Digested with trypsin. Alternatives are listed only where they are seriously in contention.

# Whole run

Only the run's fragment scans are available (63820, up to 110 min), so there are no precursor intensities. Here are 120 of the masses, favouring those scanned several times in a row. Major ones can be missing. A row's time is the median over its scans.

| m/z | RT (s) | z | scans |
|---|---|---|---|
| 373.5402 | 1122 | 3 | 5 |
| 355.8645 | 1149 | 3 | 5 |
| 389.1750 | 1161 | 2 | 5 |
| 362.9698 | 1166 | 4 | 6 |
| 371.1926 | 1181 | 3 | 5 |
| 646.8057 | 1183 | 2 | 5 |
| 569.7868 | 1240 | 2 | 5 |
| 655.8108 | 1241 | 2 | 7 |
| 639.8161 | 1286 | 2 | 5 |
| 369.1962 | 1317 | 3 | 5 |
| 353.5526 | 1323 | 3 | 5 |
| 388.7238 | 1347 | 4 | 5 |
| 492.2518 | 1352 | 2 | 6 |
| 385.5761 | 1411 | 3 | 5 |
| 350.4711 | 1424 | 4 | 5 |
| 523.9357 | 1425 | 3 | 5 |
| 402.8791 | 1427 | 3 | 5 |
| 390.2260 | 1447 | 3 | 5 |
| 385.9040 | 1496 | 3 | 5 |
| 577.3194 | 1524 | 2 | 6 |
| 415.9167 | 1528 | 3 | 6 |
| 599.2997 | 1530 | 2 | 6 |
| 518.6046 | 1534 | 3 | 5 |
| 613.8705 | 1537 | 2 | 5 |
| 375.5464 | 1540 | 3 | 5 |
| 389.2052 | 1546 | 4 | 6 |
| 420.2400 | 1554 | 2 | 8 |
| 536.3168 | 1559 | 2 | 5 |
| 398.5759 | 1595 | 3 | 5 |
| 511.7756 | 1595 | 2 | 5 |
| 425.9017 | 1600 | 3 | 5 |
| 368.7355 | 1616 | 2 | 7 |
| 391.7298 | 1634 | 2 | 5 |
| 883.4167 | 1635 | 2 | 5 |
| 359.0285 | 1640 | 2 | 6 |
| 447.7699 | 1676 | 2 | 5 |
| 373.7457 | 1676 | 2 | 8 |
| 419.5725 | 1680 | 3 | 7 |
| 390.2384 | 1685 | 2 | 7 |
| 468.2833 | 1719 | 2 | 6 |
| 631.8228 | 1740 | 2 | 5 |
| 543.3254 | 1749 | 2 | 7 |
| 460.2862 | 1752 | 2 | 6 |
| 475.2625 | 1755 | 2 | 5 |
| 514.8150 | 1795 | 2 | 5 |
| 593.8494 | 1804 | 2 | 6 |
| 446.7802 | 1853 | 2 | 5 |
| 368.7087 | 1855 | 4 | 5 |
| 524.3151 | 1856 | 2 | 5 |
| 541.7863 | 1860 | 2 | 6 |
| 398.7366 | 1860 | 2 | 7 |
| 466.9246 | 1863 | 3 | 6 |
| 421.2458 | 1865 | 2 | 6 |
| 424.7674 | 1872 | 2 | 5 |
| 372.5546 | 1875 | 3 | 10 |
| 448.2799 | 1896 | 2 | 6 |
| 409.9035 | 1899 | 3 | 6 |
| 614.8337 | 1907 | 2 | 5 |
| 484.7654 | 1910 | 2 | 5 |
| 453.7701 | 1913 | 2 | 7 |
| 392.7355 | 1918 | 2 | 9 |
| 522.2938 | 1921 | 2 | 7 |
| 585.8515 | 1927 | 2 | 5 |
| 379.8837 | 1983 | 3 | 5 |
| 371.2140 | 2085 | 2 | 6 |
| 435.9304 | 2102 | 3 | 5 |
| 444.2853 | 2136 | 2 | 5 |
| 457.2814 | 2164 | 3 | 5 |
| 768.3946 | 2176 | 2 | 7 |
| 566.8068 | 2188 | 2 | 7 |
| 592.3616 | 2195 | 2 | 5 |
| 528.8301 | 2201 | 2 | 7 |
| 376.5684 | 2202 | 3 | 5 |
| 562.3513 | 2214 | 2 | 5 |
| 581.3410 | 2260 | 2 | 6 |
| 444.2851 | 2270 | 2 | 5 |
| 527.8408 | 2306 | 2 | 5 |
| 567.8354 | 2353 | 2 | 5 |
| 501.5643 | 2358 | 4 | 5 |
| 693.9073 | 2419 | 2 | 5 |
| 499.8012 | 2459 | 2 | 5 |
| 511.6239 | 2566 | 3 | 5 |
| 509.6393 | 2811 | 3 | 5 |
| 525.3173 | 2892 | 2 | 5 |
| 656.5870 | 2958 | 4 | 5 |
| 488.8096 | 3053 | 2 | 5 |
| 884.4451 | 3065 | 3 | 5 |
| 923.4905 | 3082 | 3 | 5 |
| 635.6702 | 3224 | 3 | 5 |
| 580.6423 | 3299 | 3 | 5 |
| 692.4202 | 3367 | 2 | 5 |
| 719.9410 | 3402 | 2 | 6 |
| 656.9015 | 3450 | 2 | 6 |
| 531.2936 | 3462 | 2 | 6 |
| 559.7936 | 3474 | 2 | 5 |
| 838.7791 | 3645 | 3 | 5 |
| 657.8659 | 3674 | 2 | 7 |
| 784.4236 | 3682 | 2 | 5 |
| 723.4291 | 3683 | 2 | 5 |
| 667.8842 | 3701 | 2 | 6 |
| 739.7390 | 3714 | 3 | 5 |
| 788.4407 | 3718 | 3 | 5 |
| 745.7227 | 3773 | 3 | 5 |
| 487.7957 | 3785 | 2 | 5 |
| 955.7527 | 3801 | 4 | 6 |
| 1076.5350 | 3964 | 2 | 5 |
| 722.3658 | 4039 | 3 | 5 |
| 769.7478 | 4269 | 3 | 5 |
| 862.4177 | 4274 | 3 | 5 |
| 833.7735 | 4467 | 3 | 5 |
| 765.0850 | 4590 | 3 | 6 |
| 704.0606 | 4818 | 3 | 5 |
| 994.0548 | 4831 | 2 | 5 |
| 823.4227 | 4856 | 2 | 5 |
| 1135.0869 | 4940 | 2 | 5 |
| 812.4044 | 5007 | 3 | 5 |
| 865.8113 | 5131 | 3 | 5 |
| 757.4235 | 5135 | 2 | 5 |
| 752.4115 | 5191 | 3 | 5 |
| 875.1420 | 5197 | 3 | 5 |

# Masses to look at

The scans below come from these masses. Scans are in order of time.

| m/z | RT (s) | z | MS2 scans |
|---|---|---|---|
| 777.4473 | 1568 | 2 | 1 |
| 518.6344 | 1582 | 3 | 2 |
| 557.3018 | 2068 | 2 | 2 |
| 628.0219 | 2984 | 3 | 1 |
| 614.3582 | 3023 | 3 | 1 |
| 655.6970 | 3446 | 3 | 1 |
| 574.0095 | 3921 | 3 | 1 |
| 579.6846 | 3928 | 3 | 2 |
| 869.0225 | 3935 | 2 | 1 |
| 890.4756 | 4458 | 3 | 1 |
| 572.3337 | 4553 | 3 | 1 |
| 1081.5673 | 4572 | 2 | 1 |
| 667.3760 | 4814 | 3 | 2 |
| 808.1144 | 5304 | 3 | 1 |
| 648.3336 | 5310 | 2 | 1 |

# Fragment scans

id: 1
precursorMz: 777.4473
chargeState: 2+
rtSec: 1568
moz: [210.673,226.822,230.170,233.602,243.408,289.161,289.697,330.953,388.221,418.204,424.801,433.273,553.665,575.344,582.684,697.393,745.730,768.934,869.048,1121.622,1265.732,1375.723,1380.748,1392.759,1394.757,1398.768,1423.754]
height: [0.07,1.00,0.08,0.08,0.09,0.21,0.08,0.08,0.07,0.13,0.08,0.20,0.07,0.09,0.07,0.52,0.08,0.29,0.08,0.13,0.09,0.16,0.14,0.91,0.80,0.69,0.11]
What each peak is:
* 768.93 = precursor-NH3++
* 289.16 = y2
* 433.27 = b1
* 418.20 = y3
* 1121.62 = y7
* 575.34 = b3
* 1265.73 = b6
Best candidate: (tmtpro)-QAAK(tmtpro)EENR - 0.95

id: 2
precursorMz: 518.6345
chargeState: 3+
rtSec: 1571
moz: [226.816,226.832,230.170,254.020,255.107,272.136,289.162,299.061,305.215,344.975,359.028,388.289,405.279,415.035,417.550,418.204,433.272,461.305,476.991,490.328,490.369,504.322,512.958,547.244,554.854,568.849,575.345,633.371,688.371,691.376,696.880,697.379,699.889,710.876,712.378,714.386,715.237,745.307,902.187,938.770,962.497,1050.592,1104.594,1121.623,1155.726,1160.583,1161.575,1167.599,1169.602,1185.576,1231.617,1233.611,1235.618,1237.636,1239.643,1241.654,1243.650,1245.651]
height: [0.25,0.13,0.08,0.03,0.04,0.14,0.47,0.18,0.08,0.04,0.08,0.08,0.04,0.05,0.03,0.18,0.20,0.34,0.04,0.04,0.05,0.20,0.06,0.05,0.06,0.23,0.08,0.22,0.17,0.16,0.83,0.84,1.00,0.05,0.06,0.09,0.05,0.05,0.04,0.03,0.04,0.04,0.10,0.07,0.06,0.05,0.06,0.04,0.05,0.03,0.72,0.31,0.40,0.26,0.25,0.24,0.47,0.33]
Same neutral mass as scan 1, in a different charge state and at about the same time. Recurring here: scan 1's b1, b3, y2, y3 and y7.
What each peak is:
* 289.16 = y2
* 568.85 = b5++
* 633.37 = b6++
* 433.27 = b1
* 418.20 = y3
* 272.14 = y2-NH3
* 1104.59 = y7-NH3
* 575.35 = b3
* 305.22 = tag ion
* 1121.62 = y7
* 512.96 = precursor-NH3+++
* 547.24 = y4
* 405.28 = a1
* 1050.59 = y6
Best candidate: (tmtpro)-QAAK(tmtpro)EENR - 0.99

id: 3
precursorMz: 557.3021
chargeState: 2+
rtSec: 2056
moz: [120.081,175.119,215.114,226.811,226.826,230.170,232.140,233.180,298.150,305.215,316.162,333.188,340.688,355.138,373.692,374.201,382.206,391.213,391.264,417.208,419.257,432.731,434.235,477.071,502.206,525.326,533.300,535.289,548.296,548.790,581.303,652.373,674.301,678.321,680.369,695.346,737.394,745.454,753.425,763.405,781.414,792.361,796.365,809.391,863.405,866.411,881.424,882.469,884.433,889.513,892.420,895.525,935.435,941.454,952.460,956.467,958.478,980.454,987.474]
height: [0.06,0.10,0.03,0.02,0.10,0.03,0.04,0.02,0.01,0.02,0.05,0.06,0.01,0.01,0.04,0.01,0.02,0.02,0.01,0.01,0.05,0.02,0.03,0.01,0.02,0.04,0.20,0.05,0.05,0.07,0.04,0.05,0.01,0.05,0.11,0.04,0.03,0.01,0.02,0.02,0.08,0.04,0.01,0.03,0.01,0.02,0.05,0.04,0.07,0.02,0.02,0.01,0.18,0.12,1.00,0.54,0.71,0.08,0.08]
What each peak is:
* 533.30 = b2
* 680.37 = b3
* 175.12 = y1
* 781.41 = b4
* 548.79 = precursor-NH3++
* 333.19 = y3
* 120.08 = immonium F
* 419.26 = b1
* 652.37 = a3
* 548.30 = precursor-H2O++
* 678.32 = y6-NH3
* 316.16 = y3-NH3
* 581.30 = y5
* 695.35 = y6
* 232.14 = y2
* 882.47 = b5
* 215.11 = y2-NH3
* 434.24 = y4
* 763.41 = b4-H2O
* 305.22 = tag ion
* 753.43 = a4
* 417.21 = y4-NH3
* 391.26 = a1
Best candidate: (tmtpro)-NNFTTGR - 0.99

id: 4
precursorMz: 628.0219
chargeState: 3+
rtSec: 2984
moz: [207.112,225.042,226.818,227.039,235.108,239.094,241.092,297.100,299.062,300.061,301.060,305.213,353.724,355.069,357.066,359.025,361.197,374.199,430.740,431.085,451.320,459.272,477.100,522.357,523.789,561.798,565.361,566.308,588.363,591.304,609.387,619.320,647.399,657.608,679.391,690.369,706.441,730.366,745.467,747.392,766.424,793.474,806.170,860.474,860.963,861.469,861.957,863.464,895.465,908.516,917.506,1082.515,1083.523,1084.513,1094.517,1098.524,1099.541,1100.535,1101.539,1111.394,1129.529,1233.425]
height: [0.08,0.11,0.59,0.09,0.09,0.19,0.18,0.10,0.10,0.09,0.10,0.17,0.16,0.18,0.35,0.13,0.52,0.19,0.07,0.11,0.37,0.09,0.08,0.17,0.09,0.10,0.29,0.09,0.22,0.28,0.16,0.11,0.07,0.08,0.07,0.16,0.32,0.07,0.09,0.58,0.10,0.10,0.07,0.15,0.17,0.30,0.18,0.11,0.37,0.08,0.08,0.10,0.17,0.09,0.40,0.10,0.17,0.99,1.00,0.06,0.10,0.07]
What each peak is:
* 747.39 = b5
* 451.32 = y1
* 706.44 = y4
* 591.30 = b3
* 522.36 = y2
* 305.21 = tag ion
* 609.39 = y3
* 353.72 = y4++
* 690.37 = b4
* 860.47 = b6
* 793.47 = y5
* 917.51 = b7
* 730.37 = b5-NH3
Best candidate: (tmtpro)-DGNVGIGATSPSAK(tmtpro) - 0.99

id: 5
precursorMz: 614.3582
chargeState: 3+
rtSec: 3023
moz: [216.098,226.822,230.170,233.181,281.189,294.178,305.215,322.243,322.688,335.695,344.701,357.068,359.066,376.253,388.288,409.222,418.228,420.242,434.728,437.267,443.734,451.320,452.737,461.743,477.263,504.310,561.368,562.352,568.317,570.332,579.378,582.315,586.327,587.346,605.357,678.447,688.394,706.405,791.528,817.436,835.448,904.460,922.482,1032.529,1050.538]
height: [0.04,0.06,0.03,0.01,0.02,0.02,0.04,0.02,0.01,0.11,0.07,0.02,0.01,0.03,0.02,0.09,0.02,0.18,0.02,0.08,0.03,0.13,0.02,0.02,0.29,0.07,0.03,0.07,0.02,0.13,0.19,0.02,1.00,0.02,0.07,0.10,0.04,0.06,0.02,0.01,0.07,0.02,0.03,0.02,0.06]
What each peak is:
* 579.38 = y2
* 451.32 = y1
* 678.45 = y3
* 605.36 = b3
* 562.35 = y2-NH3
* 835.45 = b5
* 504.31 = b2
* 706.41 = b4
* 1050.54 = b7
* 688.39 = b4-H2O
* 305.22 = tag ion
* 922.48 = b6
* 376.25 = b1
* 561.37 = y2-H2O
* 1032.53 = b7-H2O
* 791.53 = y4
* 587.35 = b3-H2O
* 817.44 = b5-H2O
Best candidate: (tmtpro)-AQTTESQLVQK(tmtpro) - 0.99

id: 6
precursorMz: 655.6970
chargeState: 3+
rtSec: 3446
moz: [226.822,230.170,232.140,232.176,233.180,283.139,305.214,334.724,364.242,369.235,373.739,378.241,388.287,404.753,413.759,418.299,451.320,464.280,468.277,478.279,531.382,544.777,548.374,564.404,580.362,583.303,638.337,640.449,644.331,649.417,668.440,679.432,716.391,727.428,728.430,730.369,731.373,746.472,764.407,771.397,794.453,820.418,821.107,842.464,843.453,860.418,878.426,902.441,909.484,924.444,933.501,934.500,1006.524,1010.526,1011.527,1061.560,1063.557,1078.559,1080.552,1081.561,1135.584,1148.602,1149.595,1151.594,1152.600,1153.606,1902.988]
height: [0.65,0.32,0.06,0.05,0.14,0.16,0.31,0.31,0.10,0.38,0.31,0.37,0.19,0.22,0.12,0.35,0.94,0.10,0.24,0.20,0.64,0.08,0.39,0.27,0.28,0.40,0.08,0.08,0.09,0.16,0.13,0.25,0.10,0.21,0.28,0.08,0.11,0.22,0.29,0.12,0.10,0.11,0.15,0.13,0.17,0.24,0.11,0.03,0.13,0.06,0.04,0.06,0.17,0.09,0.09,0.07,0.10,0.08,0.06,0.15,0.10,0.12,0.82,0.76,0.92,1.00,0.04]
What each peak is:
* 1153.61 = b8-H2O
* 451.32 = y1
* 531.38 = b2
* 369.24 = b4-H2O++
* 378.24 = b4++
* 418.30 = b1
* 334.72 = b3++
* 305.21 = tag ion
* 564.40 = y2
* 679.43 = y3
* 404.75 = b5-H2O++
* 478.28 = b6++
* 909.48 = y5
* 668.44 = b3
* 413.76 = b5++
* 794.45 = y4
* 1011.53 = y6 isotope
* 1010.53 = y6
* 640.45 = a3
Best candidate: (tmtpro)-ILHSAETDDDLK(tmtpro) - 0.99

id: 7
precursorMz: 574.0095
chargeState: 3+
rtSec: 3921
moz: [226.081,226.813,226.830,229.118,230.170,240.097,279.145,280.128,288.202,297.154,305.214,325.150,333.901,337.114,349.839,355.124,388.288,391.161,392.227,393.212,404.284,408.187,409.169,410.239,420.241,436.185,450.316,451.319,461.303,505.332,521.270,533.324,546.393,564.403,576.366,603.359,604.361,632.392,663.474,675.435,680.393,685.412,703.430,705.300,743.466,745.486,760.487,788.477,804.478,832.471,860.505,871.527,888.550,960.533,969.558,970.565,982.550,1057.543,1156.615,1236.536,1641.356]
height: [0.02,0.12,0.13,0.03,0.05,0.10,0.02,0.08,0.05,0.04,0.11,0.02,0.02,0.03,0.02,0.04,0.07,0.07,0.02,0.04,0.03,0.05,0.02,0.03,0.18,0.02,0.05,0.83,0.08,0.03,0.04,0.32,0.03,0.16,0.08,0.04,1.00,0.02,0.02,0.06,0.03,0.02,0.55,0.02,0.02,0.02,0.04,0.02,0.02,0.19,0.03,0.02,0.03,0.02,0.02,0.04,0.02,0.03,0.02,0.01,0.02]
What each peak is:
* 604.36 = b3
* 451.32 = y1
* 703.43 = b4
* 533.32 = b2
* 832.47 = b5
* 420.24 = b1
* 564.40 = y2
* 305.21 = tag ion
* 576.37 = a3
* 675.44 = a4
* 355.12 = int EQN(-nh3)
* 760.49 = y4
* 1057.54 = b7
* 546.39 = y2-H2O
* 229.12 = int VE
* 860.51 = precursor++
* 888.55 = y5
* 337.11 = int EQN(-nh3)-H2O
* 505.33 = a2
* 226.08 = int QN(-nh3)
* 325.15 = int QN(-nh3)V
* 804.48 = a5
* 663.47 = y3
* 871.53 = y5-NH3
* 1156.62 = b8
* 960.53 = b6
* 685.41 = b4-H2O
* 743.47 = y4-NH3
Best candidate: (tmtpro)-DLAVEQN(-nh3)VIK(tmtpro) - 0.90

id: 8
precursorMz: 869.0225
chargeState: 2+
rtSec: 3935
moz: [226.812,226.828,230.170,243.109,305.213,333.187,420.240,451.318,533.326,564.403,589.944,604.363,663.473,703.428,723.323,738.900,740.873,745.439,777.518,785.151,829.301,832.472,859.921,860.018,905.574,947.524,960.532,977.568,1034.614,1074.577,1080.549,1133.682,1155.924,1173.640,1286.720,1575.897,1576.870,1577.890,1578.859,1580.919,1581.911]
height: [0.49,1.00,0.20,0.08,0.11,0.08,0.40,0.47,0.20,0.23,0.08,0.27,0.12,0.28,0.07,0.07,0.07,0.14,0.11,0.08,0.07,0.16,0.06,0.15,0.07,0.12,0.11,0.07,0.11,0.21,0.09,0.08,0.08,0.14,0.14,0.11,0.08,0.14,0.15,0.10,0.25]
Against scan 7, this peptide measures about 17.02 Da heavier. The peaks in common include scan 7's b2, b3, b4, b5, b6, y1, y2 and y3. Moved by the same mass: scan 7's b7 to 1074.58, b8 to 1173.64, y4 to 777.52, y5 to 905.57.
What each peak is:
* 451.32 = y1
* 420.24 = b1
* 703.43 = b4
* 604.36 = b3
* 564.40 = y2
* 1074.58 = b7
* 533.33 = b2
* 832.47 = b5
* 860.02 = precursor-H2O++
* 1286.72 = b9
* 1173.64 = b8
* 663.47 = y3
* 1034.61 = y6
* 777.52 = y4
* 960.53 = b6
* 305.21 = tag ion
* 1133.68 = y7
* 243.11 = int QN
* 905.57 = y5
Best candidate: (tmtpro)-DLAVEQNVIK(tmtpro) - 0.99

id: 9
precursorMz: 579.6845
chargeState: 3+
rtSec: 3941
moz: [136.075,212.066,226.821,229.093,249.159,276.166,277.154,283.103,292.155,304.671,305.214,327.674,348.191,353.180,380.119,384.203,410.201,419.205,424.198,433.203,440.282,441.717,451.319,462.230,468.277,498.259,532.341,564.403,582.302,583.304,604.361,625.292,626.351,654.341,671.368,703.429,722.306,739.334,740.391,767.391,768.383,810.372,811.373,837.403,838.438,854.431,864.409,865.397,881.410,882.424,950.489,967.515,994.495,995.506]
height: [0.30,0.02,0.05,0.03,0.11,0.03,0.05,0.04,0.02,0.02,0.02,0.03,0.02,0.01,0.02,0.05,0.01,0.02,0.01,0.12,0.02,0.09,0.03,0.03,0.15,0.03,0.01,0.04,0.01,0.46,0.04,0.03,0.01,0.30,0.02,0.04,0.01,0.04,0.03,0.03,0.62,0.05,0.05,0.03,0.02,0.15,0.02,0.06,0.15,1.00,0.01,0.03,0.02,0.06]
Same neutral mass as scan 8, in a different charge state and at about the same time. The peaks in common include that scan's b3, b4, y1 and y2.
What each peak is:
* 564.40 = y2
* 703.43 = b4
* 604.36 = b3
* 451.32 = y1
* 305.21 = tag ion
Best candidate: (tmtpro)-DLAVEQNVIK(tmtpro) - 0.90

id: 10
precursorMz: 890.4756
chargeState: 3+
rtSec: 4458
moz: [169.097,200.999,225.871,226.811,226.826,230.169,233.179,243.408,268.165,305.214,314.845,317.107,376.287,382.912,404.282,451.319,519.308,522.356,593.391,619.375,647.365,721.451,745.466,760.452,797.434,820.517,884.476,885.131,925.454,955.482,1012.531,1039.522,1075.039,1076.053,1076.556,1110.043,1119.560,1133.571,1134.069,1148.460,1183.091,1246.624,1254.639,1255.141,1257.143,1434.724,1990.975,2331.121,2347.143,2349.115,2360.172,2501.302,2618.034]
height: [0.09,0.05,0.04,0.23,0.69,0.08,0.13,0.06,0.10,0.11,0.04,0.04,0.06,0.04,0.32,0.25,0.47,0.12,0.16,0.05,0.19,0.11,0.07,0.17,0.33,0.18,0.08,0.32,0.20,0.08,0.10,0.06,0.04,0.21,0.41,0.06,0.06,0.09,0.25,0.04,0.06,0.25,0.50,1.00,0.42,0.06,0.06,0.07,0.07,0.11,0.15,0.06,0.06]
What each peak is:
* 519.31 = b2
* 1076.56 = b7
* 797.43 = y12++
* 404.28 = b1
* 451.32 = y1
* 1076.05 = y17++
* 925.45 = b14++
* 647.37 = b3
* 820.52 = y5
* 760.45 = b4
* 593.39 = y3
* 522.36 = y2
* 721.45 = y4
* 305.21 = tag ion
* 1133.57 = y18++
* 955.48 = y15++
* 884.48 = precursor-H2O+++
* 1110.04 = b18++
* 376.29 = a1
* 619.38 = a3
* 317.11 = int SND
Best candidate: (tmtpro)-VDQLSNDVNAMRSDVQAAK(tmtpro) - 0.99

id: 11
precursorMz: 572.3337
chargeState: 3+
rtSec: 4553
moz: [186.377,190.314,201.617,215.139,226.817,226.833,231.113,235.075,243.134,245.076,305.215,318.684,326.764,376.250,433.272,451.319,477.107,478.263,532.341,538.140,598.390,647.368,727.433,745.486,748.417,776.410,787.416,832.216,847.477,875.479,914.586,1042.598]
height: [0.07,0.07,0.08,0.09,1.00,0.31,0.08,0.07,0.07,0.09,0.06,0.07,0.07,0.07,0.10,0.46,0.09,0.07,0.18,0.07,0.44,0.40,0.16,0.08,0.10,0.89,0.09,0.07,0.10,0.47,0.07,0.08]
What each peak is:
* 776.41 = b5
* 875.48 = b6
* 451.32 = y1
* 598.39 = y2
* 647.37 = b4
* 532.34 = b3
* 727.43 = y3
* 748.42 = a5
* 433.27 = b2
* 215.14 = int IE-CO
* 245.08 = int DE
* 376.25 = b1
* 243.13 = int IE
* 305.22 = tag ion
Best candidate: (tmtpro)-AGVDEVIEFK(tmtpro) - 0.99

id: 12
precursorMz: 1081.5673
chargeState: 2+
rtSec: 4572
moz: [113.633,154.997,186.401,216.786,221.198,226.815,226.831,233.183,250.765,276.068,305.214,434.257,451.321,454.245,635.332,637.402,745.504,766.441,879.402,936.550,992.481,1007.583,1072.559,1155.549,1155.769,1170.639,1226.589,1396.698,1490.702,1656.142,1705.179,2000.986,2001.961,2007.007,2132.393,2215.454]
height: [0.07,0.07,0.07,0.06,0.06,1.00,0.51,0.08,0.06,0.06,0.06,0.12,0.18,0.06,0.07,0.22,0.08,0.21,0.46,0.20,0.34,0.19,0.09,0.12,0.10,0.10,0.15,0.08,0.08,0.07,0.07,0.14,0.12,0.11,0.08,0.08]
What each peak is:
* 879.40 = b5
* 992.48 = b6
* 637.40 = y2
* 766.44 = y3
* 936.55 = y5
* 1007.58 = y6
* 451.32 = y1
* 1226.59 = b8
* 434.26 = b1
* 1155.55 = b7
* 1170.64 = y7
* 1072.56 = precursor-H2O++
* 1396.70 = b10
* 635.33 = b3
* 305.21 = tag ion
Best candidate: (tmtpro)-ENSEDIYAGIEWK(tmtpro) - 0.99

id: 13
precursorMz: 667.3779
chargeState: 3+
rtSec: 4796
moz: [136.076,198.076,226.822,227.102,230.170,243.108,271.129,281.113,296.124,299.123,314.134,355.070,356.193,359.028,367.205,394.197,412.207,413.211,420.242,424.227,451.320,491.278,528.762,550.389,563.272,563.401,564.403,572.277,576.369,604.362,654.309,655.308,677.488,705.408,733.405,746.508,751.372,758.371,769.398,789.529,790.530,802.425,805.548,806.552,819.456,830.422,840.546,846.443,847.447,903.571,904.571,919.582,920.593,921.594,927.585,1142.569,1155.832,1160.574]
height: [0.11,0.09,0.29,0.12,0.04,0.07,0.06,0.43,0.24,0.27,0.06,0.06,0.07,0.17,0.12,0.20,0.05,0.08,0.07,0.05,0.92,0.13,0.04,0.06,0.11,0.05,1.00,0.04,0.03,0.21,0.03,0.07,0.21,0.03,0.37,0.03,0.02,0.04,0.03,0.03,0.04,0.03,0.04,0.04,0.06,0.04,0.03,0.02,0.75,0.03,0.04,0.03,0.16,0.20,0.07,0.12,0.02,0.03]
What each peak is:
* 564.40 = y2
* 451.32 = y1
* 847.45 = b5
* 733.41 = b4
* 296.12 = int PES-H2O
* 604.36 = b3
* 677.49 = y3
* 491.28 = b2
* 1142.57 = b8-H2O
* 227.10 = int PE
* 136.08 = immonium Y
* 927.59 = y5
* 420.24 = b1
* 314.13 = int PES
* 819.46 = a5
* 830.42 = b5-NH3
* 1160.57 = b8
* 840.55 = y4
* 576.37 = a3
* 705.41 = a4
Best candidate: (tmtpro)-DALENPESYILK(tmtpro) - 0.99

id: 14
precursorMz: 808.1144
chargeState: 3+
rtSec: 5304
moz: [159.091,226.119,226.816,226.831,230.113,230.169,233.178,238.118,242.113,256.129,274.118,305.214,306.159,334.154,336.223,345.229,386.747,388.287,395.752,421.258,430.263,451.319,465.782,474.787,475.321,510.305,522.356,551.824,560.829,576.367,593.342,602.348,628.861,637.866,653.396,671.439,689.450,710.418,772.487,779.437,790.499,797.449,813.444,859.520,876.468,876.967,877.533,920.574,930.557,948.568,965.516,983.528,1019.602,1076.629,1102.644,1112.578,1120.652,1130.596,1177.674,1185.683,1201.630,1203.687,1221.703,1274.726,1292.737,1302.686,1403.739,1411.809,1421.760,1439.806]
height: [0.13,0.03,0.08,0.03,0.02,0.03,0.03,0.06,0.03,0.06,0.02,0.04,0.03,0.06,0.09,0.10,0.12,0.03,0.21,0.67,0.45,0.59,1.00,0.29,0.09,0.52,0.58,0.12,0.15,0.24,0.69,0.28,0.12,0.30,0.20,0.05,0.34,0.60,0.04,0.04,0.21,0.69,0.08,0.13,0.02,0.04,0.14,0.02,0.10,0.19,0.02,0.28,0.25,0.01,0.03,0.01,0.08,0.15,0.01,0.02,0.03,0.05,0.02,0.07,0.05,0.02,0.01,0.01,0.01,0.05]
What each peak is:
* 797.45 = y5
* 710.42 = y4
* 451.32 = y1
* 522.36 = y2
* 689.45 = b4
* 983.53 = y6
* 1019.60 = b8
* 576.37 = b3
* 790.50 = b5
* 653.40 = y3
* 948.57 = b7
* 1130.60 = y7
* 877.53 = b6
* 159.09 = immonium W
* 859.52 = b6-H2O
* 930.56 = b7-H2O
* 475.32 = b2
* 1120.65 = b9
* 1274.73 = b11-H2O
* 334.15 = int FW
* 1203.69 = b10-H2O
* 671.44 = b4-H2O
* 1292.74 = b11
* 1439.81 = b12
* 305.21 = tag ion
* 772.49 = b5-H2O
* 779.44 = y5-H2O
* 306.16 = int FW-CO
* 1201.63 = y8
* 1102.64 = b9-H2O
* 965.52 = y6-H2O
* 1221.70 = b10
* 274.12 = int WS
* 230.11 = int SAA
* 920.57 = a7
* 1302.69 = y9
* 1411.81 = a12
* 1112.58 = y7-H2O
* 1403.74 = y10
Best candidate: (tmtpro)-GITITSAATTAFWSGMAK(tmtpro) - 0.99

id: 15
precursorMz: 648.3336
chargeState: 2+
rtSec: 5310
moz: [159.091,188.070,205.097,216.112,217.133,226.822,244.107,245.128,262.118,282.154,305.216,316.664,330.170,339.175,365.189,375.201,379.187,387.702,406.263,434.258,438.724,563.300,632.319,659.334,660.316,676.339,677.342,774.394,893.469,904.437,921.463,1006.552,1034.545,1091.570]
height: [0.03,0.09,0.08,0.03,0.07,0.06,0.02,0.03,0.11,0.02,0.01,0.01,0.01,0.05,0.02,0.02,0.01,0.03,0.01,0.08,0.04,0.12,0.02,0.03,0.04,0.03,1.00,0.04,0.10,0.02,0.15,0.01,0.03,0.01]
What each peak is:
* 677.34 = b3
* 921.46 = b5
* 563.30 = b2
* 262.12 = y2
* 893.47 = a5
* 434.26 = b1
* 205.10 = y1
* 217.13 = int PF-CO
* 774.39 = b4
* 660.32 = b3-NH3
* 159.09 = immonium W
* 659.33 = b3-H2O
* 1034.55 = b6
* 245.13 = int PF
* 904.44 = b5-NH3
* 375.20 = y3
* 244.11 = y2-H2O
* 1006.55 = a6
* 1091.57 = b7
* 406.26 = a1
* 305.22 = tag ion
Best candidate: (tmtpro)-EENPFLGW - 0.99

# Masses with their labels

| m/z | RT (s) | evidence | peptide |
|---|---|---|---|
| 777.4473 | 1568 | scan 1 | (tmtpro)-QAAK(tmtpro)EENR |
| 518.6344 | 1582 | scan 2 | (tmtpro)-QAAK(tmtpro)EENR |
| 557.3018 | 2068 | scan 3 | (tmtpro)-NNFTTGR |
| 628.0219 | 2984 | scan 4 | (tmtpro)-DGNVGIGATSPSAK(tmtpro) |
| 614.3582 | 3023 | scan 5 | (tmtpro)-AQTTESQLVQK(tmtpro) |
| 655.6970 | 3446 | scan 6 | (tmtpro)-ILHSAETDDDLK(tmtpro) |
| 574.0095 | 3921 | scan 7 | (tmtpro)-DLAVEQN(-nh3)VIK(tmtpro) |
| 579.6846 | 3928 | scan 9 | (tmtpro)-DLAVEQNVIK(tmtpro) |
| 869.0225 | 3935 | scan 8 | (tmtpro)-DLAVEQNVIK(tmtpro) |
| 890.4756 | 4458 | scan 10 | (tmtpro)-VDQLSNDVNAMRSDVQAAK(tmtpro) |
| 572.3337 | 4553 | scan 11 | (tmtpro)-AGVDEVIEFK(tmtpro) |
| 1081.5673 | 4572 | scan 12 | (tmtpro)-ENSEDIYAGIEWK(tmtpro) |
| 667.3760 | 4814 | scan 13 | (tmtpro)-DALENPESYILK(tmtpro) |
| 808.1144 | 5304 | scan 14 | (tmtpro)-GITITSAATTAFWSGMAK(tmtpro) |
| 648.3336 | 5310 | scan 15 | (tmtpro)-EENPFLGW |